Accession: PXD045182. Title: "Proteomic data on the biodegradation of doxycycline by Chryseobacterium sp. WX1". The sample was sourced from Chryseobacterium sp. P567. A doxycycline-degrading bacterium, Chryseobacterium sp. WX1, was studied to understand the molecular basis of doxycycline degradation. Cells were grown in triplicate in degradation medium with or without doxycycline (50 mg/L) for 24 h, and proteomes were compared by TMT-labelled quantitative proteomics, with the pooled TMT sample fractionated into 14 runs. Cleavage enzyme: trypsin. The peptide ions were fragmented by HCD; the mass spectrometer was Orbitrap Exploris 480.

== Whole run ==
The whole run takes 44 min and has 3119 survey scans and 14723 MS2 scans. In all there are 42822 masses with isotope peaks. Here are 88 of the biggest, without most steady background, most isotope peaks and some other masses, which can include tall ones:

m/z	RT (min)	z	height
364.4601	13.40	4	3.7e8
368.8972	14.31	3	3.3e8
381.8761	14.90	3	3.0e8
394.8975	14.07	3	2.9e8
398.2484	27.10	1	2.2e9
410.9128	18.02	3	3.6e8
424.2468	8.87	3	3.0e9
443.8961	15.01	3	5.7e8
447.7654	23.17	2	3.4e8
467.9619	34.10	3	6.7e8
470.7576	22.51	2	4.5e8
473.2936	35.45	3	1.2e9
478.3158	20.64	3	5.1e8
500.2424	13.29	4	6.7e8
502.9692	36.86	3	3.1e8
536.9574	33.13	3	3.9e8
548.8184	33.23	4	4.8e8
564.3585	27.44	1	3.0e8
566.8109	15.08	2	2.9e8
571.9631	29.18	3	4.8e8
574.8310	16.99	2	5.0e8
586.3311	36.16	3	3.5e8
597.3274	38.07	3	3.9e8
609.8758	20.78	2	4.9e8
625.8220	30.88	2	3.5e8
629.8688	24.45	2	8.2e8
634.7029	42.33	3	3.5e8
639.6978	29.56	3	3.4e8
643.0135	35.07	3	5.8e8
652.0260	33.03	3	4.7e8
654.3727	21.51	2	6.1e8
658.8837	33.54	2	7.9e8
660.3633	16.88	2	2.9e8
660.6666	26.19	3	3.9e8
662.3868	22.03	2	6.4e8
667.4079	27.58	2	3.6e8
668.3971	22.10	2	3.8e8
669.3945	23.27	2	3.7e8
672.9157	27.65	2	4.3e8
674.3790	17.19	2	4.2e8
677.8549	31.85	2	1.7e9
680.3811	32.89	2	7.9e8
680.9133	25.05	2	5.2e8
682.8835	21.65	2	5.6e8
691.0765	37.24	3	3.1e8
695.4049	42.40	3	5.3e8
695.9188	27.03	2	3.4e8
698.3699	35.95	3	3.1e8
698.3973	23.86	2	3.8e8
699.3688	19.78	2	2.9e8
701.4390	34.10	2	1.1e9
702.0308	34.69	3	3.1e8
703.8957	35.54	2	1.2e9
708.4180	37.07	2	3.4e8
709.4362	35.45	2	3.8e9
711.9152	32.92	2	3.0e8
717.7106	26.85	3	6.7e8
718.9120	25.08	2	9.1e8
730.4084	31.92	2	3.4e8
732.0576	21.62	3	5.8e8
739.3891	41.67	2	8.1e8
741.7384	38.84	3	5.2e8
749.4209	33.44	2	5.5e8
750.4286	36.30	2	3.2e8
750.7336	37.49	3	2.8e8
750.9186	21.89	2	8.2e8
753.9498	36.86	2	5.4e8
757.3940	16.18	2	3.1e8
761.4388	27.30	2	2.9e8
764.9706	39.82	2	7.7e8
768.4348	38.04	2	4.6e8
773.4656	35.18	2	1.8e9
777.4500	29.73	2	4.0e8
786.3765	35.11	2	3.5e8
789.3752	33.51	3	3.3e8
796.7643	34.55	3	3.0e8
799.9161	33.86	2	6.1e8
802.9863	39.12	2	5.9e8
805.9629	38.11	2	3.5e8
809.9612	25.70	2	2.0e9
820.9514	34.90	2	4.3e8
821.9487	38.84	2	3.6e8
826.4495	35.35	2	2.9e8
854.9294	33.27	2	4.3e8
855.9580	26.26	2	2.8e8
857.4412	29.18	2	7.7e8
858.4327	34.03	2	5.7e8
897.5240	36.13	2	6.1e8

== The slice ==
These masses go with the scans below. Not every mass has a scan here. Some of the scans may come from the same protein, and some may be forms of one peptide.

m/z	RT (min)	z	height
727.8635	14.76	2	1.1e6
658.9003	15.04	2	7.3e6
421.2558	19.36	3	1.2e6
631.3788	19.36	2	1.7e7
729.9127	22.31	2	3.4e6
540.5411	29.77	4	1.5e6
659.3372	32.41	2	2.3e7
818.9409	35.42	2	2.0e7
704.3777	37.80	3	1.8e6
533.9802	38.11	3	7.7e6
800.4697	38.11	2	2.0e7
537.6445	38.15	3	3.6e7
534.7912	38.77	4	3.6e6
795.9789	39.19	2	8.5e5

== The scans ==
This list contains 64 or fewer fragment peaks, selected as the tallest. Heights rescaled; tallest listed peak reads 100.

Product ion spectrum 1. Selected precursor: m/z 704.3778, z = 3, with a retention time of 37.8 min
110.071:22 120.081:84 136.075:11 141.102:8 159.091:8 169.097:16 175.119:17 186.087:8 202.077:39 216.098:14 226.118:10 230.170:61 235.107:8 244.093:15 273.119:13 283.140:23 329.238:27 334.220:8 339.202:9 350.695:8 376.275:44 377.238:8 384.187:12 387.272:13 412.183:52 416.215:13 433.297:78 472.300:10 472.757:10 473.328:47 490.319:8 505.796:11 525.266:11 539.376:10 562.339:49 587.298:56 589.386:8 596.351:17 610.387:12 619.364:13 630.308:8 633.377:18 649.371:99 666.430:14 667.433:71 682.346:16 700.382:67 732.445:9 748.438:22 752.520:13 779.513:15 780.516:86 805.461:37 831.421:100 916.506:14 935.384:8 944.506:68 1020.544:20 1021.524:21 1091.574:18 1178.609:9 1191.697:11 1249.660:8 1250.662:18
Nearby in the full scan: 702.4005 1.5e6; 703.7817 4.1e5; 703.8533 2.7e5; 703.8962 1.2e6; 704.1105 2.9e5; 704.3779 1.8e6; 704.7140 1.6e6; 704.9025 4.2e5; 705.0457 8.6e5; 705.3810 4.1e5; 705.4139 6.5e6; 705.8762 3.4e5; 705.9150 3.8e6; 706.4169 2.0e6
Peak labels: 831.42 = b6, 649.37 = y4, 120.08 = imm. F, 433.30 = y2, 944.51 = b7, 700.38 = b5, 230.17 = intact tag, 587.30 = b4, 562.34 = y3, 376.28 = y1, 805.46 = y6, 748.44 = y5, 1020.54 = y8, 1091.57 = b8, 216.10 = internal SQ, 916.51 = a7, 273.12 = internal SQG, 1178.61 = b9, 186.09 = internal QG, 235.11 = internal FS
Putative IDs:
#1 [TMT6plex]-AGNDIMLFSQGVSEGK[TMT6plex] [almost certain]
Source protein: beta-N-acetylhexosaminidase (EU348_19835, A0A411DSG0, Chryseobacterium indologenes)

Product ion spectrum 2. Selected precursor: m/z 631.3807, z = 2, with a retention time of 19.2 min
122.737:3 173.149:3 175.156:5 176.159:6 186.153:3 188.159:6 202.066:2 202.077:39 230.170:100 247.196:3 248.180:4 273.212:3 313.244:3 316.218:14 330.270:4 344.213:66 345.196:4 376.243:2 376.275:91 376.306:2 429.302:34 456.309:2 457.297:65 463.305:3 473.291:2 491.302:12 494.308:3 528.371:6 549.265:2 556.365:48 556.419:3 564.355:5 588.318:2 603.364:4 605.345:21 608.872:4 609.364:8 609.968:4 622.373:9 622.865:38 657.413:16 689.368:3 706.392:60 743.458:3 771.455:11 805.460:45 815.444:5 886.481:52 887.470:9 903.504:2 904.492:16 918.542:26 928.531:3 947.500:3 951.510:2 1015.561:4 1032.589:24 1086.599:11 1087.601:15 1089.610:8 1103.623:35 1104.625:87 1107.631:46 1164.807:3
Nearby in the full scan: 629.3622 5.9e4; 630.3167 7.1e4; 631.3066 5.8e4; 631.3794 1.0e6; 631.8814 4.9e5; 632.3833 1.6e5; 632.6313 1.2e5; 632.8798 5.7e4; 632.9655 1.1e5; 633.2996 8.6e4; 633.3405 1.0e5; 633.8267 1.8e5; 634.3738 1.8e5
Peak labels: 230.17 = intact tag, 376.28 = y1, 344.21 = b1, 457.30 = b2, 706.39 = y4, 886.48 = b6, 556.37 = b3, 805.46 = y5, 622.87 = precursor-NH3++, 429.30 = a2, 918.54 = y6, 605.35 = y3, 657.41 = b4, 316.22 = a1, 491.30 = y2, 771.46 = b5, 622.37 = precursor-H2O++, 528.37 = a3, 743.46 = a5, 689.37 = y4-NH3, 588.32 = y3-NH3, 473.29 = y2-H2O
Putative IDs:
#1 [TMT6plex]-NIVTNDK[TMT6plex] [almost certain]
Source protein: beta-N-acetylhexosaminidase (EU348_19835, A0A411DSG0, Chryseobacterium indologenes)

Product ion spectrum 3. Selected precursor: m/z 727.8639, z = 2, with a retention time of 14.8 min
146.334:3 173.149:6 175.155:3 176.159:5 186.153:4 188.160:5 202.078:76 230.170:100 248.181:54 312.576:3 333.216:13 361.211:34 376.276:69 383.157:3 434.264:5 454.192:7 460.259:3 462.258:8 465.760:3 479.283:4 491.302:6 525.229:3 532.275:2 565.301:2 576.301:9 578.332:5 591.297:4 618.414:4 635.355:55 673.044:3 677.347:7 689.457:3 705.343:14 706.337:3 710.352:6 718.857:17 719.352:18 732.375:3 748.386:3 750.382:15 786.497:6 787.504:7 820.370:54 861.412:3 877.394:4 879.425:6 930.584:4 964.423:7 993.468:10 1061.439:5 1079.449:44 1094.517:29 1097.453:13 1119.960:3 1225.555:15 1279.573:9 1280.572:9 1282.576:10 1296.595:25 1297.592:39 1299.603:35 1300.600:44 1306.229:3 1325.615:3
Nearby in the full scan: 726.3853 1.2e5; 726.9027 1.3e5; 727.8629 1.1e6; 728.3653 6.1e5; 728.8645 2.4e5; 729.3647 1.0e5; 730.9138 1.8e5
Peak labels: 230.17 = intact tag, 376.28 = y1, 635.36 = y4, 820.37 = b5, 1079.45 = b8, 361.21 = b1, 1094.52 = y8, 719.35 = precursor-NH3++, 718.86 = precursor-H2O++, 750.38 = y5, 705.34 = b4, 333.22 = a1, 993.47 = y7, 576.30 = b3, 462.26 = b2, 964.42 = b7, 677.35 = a4, 879.43 = y6, 491.30 = y2, 578.33 = y3, 434.26 = a2, 1061.44 = b8-H2O, 877.39 = b6, 732.38 = y5-H2O, 861.41 = y6-H2O
Putative IDs:
#1 [TMT6plex]-MTNEDGSDK[TMT6plex] [almost certain]
Source protein: T9SS type A sorting domain-containing protein (EU348_14810, A0A411DPX4, Chryseobacterium indologenes)

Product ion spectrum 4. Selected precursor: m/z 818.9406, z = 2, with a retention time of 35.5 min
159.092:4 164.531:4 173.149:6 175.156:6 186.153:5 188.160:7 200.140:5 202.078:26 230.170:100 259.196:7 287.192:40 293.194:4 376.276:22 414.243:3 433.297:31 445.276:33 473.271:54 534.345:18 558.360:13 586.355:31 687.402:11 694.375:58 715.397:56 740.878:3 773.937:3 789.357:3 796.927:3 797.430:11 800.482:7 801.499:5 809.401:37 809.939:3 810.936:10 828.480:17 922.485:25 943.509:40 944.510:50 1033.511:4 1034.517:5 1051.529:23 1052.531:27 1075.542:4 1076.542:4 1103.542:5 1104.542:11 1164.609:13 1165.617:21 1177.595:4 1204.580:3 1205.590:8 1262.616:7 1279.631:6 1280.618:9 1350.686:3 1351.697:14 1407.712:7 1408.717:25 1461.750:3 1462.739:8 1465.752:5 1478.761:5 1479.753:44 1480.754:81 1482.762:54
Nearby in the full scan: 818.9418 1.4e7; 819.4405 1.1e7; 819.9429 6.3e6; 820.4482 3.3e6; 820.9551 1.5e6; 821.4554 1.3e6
Peak labels: 230.17 = intact tag, 694.38 = y4, 715.40 = b4, 473.27 = b2, 287.19 = b1, 943.51 = b6, 809.40 = y5, 445.28 = a2, 433.30 = y2, 586.36 = b3, 1052.53 = y7 13C, 922.49 = y6, 1051.53 = y7, 376.28 = y1, 534.35 = y3, 828.48 = b5, 1164.61 = y8, 558.36 = a3, 687.40 = a4, 259.20 = a1, 800.48 = a5, 1103.54 = b7, 1076.54 = a7 13C, 1075.54 = a7, 1033.51 = y7-H2O, 159.09 = imm. W, 1350.69 = y9, 1204.58 = b8, 809.94 = precursor-H2O++
Putative IDs:
#1 [TMT6plex]-GWLEIDC[Carbamidomethyl]TGK[TMT6plex] [almost certain]
Source protein: Peptidase M14 (EU348_02670, A0A411DIB6, Chryseobacterium indologenes)

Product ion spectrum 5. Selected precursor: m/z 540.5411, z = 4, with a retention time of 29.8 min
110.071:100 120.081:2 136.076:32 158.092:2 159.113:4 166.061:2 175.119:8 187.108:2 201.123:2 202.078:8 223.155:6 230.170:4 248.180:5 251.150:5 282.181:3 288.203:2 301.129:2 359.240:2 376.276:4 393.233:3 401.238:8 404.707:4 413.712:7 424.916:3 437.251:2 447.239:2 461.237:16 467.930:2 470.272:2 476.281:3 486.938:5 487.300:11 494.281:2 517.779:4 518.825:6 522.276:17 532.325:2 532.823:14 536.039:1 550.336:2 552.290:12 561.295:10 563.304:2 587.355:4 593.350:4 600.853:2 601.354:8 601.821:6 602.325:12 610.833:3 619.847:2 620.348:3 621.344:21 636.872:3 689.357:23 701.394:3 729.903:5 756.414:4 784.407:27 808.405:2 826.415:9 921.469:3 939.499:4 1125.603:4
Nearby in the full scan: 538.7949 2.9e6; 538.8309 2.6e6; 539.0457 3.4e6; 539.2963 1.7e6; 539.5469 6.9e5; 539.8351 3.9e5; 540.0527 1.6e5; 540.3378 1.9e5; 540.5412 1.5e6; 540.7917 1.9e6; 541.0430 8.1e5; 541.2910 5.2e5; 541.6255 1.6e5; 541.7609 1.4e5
Peak labels: 110.07 = imm. H, 136.08 = imm. Y, 784.41 = b4, 689.36 = y6, 621.34 = b3, 522.28 = b2, 461.24 = b5++, 602.33 = y5, 552.29 = b7-H2O++, 487.30 = y4, 561.30 = b7++, 826.42 = y7, 175.12 = y1, 413.71 = y7++, 601.82 = b8-H2O++, 223.16 = internal HI-CO, 251.15 = internal HI, 939.50 = y8, 517.78 = b6++, 230.17 = intact tag, 1125.60 = y10, 593.35 = a3, 159.11 = internal SV-CO, 404.71 = y7-H2O++, 756.41 = a4, 610.83 = b8++, 921.47 = b5, 393.23 = b1, 620.35 = y11++ 13C, 359.24 = y3, 563.30 = y10++, 301.13 = internal YH, 494.28 = a2, 187.11 = internal SV, 619.85 = y11++, 201.12 = internal IS, 470.27 = y4-NH3, 437.25 = internal HISV, 808.41 = y7-H2O, 288.20 = y2, 158.09 = y1-NH3, 536.04 = precursor-H2O++++
Putative IDs:
#1 [TMT6plex]-YEVYHISVLHSDQALR [almost certain]
Source protein: VWA domain-containing protein (EU348_19270, A0A411DS97, Chryseobacterium indologenes)

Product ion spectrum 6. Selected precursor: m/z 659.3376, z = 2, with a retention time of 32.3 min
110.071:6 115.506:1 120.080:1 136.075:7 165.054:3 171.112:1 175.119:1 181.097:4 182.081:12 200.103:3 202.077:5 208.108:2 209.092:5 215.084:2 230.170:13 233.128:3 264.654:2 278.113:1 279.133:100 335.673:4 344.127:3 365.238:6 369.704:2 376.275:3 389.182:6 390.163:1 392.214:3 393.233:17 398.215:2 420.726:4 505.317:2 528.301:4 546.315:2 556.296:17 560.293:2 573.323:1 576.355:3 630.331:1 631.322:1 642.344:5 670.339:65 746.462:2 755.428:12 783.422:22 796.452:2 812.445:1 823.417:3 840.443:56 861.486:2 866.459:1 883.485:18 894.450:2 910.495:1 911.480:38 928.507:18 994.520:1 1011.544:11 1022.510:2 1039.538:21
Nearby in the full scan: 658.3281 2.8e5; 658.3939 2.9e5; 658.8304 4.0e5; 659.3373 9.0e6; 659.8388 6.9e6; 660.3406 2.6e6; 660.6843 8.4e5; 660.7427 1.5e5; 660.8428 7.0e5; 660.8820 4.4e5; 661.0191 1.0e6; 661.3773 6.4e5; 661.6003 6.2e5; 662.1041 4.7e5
Peak labels: 279.13 = y2, 670.34 = b3, 840.44 = b5, 911.48 = b6, 783.42 = b4, 1039.54 = b7, 883.49 = a6, 556.30 = b2, 393.23 = b1, 230.17 = intact tag, 182.08 = y1, 755.43 = a4, 1011.54 = a7, 136.08 = imm. Y, 389.18 = y3-H2O, 365.24 = a1, 642.34 = a3, 528.30 = a2, 823.42 = b5-NH3, 200.10 = internal AQ, 894.45 = b6-NH3, 1022.51 = b7-NH3, 390.16 = y3-NH3, 278.11 = internal YN, 812.45 = a5, 171.11 = internal LG
Putative IDs:
#1 [TMT6plex]-YYNLGAQPY [almost certain]
Source protein: T9SS type A sorting domain-containing protein (EU348_14810, A0A411DPX4, Chryseobacterium indologenes)

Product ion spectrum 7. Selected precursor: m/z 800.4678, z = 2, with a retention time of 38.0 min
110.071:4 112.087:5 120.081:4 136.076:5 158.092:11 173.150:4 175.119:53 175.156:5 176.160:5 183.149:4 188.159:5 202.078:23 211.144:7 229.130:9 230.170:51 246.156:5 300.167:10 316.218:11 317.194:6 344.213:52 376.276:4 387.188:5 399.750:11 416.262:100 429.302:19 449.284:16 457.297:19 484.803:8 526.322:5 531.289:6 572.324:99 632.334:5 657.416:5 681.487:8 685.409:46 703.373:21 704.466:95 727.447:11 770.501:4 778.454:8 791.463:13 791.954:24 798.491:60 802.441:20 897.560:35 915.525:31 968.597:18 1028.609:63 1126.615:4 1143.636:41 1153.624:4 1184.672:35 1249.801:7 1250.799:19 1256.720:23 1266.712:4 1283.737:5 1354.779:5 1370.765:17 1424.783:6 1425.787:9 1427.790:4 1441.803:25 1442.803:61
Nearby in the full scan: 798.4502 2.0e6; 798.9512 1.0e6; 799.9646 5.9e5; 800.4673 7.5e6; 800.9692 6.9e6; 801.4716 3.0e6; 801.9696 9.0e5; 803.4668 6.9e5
Peak labels: 416.26 = y4, 572.32 = b3, 1028.61 = y10, 798.49 = b5, 175.12 = y1, 344.21 = b1, 230.17 = intact tag, 685.41 = b4, 1143.64 = y11, 897.56 = b6, 1184.67 = b9, 915.53 = y9, 791.95 = precursor-NH3++, 1256.72 = y12, 703.37 = y7, 802.44 = y8, 457.30 = b2, 429.30 = a2, 968.60 = b7, 791.46 = precursor-H2O++, 158.09 = y1-NH3, 316.22 = a1, 300.17 = y3-NH3, 229.13 = y2-NH3, 317.19 = y3, 531.29 = y5, 1354.78 = b11, 387.19 = internal VATD, 1283.74 = b10, 632.33 = y6, 246.16 = y2, 657.42 = a4, 112.09 = imm. R-NH3, 770.50 = a5, 1126.62 = y11-NH3, 1266.71 = b10-NH3
Putative IDs:
#1 [TMT6plex]-NIDILVATDVAAR [almost certain]
Source protein: DEAD/DEAH box helicase (EU348_16960, A0A411DR08, Chryseobacterium indologenes)

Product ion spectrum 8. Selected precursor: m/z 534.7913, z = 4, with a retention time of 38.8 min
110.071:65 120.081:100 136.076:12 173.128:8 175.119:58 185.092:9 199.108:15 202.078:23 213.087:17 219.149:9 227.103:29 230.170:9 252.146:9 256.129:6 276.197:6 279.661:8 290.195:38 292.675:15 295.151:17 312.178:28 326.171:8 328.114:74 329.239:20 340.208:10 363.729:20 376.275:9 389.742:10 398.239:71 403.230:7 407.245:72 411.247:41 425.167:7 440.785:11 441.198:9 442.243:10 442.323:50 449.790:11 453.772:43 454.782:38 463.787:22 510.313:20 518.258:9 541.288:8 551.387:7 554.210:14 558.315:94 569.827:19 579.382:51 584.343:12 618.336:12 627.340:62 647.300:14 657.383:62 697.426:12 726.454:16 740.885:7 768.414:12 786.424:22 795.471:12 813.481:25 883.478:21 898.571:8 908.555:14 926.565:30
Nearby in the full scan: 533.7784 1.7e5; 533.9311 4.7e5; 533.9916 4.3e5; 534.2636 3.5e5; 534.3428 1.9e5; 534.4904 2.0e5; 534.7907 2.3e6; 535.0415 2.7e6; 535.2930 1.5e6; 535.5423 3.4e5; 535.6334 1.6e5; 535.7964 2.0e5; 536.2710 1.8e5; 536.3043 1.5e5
Peak labels: 120.08 = imm. F, 558.32 = y4, 328.11 = internal PDD, 407.25 = b5++, 398.24 = b5-H2O++, 110.07 = imm. H, 657.38 = y5, 627.34 = b9++, 175.12 = y1, 579.38 = b3, 442.32 = b2, 411.25 = y3, 454.78 = b6-H2O++, 290.20 = b3++, 926.57 = b6, 227.10 = internal PE, 312.18 = y2, 813.48 = b5, 786.42 = y6, 463.79 = b6++, 883.48 = y7, 363.73 = b4++, 329.24 = b1, 569.83 = b8++, 295.15 = y2-NH3, 213.09 = internal PD, 726.45 = b4, 199.11 = internal PE-CO, 908.56 = b6-H2O, 554.21 = internal PDDPE, 768.41 = y6-H2O, 618.34 = b9-H2O++, 795.47 = b5-H2O, 442.24 = y7++, 441.20 = internal LPDD, 185.09 = internal PD-CO, 230.17 = intact tag, 541.29 = y4-NH3, 279.66 = y4++, 326.17 = internal LPD, 898.57 = a6, 551.39 = a3, 425.17 = internal PDDP
Putative IDs:
#1 [TMT6plex]-VIHFSLPDDPEVFVHR [almost certain]
Source protein: DEAD/DEAH box helicase (EU348_16960, A0A411DR08, Chryseobacterium indologenes)

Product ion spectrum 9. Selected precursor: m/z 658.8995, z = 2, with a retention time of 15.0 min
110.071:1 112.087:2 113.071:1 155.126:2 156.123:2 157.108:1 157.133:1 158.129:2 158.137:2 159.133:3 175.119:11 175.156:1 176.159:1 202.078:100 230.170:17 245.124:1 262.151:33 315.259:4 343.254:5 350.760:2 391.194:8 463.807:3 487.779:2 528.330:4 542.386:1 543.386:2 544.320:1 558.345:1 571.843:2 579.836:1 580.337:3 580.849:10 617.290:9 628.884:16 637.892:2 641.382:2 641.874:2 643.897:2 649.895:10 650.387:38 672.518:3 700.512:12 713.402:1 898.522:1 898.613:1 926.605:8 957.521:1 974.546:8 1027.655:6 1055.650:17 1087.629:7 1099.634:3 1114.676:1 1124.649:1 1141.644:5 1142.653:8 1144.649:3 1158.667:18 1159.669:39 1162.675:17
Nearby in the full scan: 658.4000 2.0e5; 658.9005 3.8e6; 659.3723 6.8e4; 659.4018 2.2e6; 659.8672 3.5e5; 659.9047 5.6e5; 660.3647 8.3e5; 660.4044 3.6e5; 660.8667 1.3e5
Peak labels: 650.39 = precursor-NH3++, 262.15 = y2, 230.17 = intact tag, 1055.65 = b5, 700.51 = b2, 175.12 = y1, 649.90 = precursor-H2O++, 617.29 = y5, 391.19 = y3, 926.61 = b4, 974.55 = y6, 1027.66 = a5, 343.25 = b1, 315.26 = a1, 528.33 = b5++, 463.81 = b4++, 672.52 = a2, 571.84 = b6++, 112.09 = imm. R-NH3, 487.78 = y6++, 957.52 = y6-NH3, 898.61 = a4, 245.12 = y2-NH3, 713.40 = internal K[TMT6plex]PEE, 157.11 = y1-H2O
Putative IDs:
#1 [TMT6plex]-IK[TMT6plex]PEESR [highly likely]
Source protein: DEAD/DEAH box helicase (EU348_16960, A0A411DR08, Chryseobacterium indologenes)

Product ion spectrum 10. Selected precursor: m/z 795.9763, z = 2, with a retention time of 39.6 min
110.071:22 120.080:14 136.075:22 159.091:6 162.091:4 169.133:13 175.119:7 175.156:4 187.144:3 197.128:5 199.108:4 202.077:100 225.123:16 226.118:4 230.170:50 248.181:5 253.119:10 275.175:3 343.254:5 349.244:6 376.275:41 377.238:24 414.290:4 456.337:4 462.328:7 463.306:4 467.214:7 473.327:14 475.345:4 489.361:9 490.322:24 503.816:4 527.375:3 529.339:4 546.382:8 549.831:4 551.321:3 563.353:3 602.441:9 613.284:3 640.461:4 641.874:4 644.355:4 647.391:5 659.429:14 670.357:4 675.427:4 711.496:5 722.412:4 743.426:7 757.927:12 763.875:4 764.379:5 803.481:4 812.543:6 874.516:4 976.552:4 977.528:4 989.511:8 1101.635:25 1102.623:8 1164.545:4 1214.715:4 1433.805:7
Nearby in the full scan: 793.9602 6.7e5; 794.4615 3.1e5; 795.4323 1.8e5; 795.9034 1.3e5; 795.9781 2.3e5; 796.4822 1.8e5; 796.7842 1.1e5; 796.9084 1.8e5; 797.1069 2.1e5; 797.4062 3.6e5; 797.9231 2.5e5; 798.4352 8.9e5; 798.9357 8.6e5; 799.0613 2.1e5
Peak labels: 230.17 = intact tag, 376.28 = y1, 1101.64 = y8, 490.32 = b2, 377.24 = b1, 120.08 = imm. F, 489.36 = y2, 602.44 = y3, 989.51 = b7, 462.33 = a2, 349.24 = a1, 1214.72 = y9, 613.28 = internal PTGEDI, 551.32 = y8++
Putative IDs:
#1 [TMT6plex]-FIPTGEDIIK[TMT6plex] [highly likely]
Source protein: a variant or close relative of DEAD/DEAH box helicase (EU348_16960, A0A411DR08, Chryseobacterium indologenes)

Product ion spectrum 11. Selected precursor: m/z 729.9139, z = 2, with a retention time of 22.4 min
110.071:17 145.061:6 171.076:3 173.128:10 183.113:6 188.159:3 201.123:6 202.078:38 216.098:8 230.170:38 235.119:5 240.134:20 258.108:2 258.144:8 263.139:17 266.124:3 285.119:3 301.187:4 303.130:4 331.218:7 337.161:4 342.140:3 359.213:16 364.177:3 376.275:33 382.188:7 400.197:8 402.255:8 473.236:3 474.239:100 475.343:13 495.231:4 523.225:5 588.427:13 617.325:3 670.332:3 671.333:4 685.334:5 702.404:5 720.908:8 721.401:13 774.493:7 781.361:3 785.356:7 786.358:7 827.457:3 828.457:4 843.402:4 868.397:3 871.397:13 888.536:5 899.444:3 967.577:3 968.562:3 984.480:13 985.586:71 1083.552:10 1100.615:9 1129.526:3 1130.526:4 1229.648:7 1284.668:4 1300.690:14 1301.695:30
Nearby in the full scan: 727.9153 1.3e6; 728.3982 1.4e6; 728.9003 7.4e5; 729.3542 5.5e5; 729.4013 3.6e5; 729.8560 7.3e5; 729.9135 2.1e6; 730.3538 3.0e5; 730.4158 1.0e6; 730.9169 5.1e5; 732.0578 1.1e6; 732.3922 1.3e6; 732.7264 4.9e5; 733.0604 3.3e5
Peak labels: 474.24 = b2, 985.59 = y7, 230.17 = intact tag, 376.28 = y1, 359.21 = b1, 588.43 = y3, 721.40 = precursor-NH3++, 871.40 = b6, 475.34 = y2, 984.48 = b7, 1083.55 = b8, 1100.62 = y8, 720.91 = precursor-H2O++, 774.49 = y5, 331.22 = a1, 685.33 = b4, 888.54 = y6, 843.40 = a6, 967.58 = y7-H2O, 968.56 = y7-NH3
Putative IDs:
#1 [TMT6plex]-EDPNGELVK[TMT6plex] [almost certain]
Source protein: Propionyl-CoA synthetase (prpE, A0AAD0Z0B6, Chryseobacterium indologenes)

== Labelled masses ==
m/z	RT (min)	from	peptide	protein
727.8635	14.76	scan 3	[TMT6plex]-MTNEDGSDK[TMT6plex]	T9SS type A sorting domain-containing protein (A0A411DPX4)
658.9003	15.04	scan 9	[TMT6plex]-IK[TMT6plex]PEESR	DEAD/DEAH box helicase (A0A411DR08)
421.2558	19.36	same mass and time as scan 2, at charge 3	[TMT6plex]-NIVTNDK[TMT6plex]	beta-N-acetylhexosaminidase (A0A411DSG0)
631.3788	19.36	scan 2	[TMT6plex]-NIVTNDK[TMT6plex]	beta-N-acetylhexosaminidase (A0A411DSG0)
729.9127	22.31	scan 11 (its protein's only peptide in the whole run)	[TMT6plex]-EDPNGELVK[TMT6plex]	prpE (rests on one peptide)
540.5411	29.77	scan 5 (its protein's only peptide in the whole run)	[TMT6plex]-YEVYHISVLHSDQALR	VWA domain-containing protein (A0A411DS97) (rests on one peptide)
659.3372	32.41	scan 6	[TMT6plex]-YYNLGAQPY	T9SS type A sorting domain-containing protein (A0A411DPX4)
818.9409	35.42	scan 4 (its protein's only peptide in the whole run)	[TMT6plex]-GWLEIDC[Carbamidomethyl]TGK[TMT6plex]	Peptidase M14 (A0A411DIB6) (rests on one peptide)
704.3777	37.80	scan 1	[TMT6plex]-AGNDIMLFSQGVSEGK[TMT6plex]	beta-N-acetylhexosaminidase (A0A411DSG0)
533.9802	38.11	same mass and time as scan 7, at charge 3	[TMT6plex]-NIDILVATDVAAR	DEAD/DEAH box helicase (A0A411DR08)
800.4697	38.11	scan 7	[TMT6plex]-NIDILVATDVAAR	DEAD/DEAH box helicase (A0A411DR08)
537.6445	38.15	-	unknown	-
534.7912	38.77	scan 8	[TMT6plex]-VIHFSLPDDPEVFVHR	DEAD/DEAH box helicase (A0A411DR08)
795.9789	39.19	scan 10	[TMT6plex]-FIPTGEDIIK[TMT6plex]	a variant or close relative of DEAD/DEAH box helicase (A0A411DR08)

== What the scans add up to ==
- Scans 1 and 2: 2 peptides of beta-N-acetylhexosaminidase (EU348_19835, A0A411DSG0, Chryseobacterium indologenes). These scans cover residues 75-81 and 323-338 of its 567 residues.
- Scans 3 and 6: 2 peptides of T9SS type A sorting domain-containing protein (EU348_14810, A0A411DPX4, Chryseobacterium indologenes). These scans cover residues 417-425 and 733-741 of its 750 residues.
- Scans 7, 8, 9 and 10: 4 peptides of DEAD/DEAH box helicase (EU348_16960, A0A411DR08, Chryseobacterium indologenes) or of its close relatives.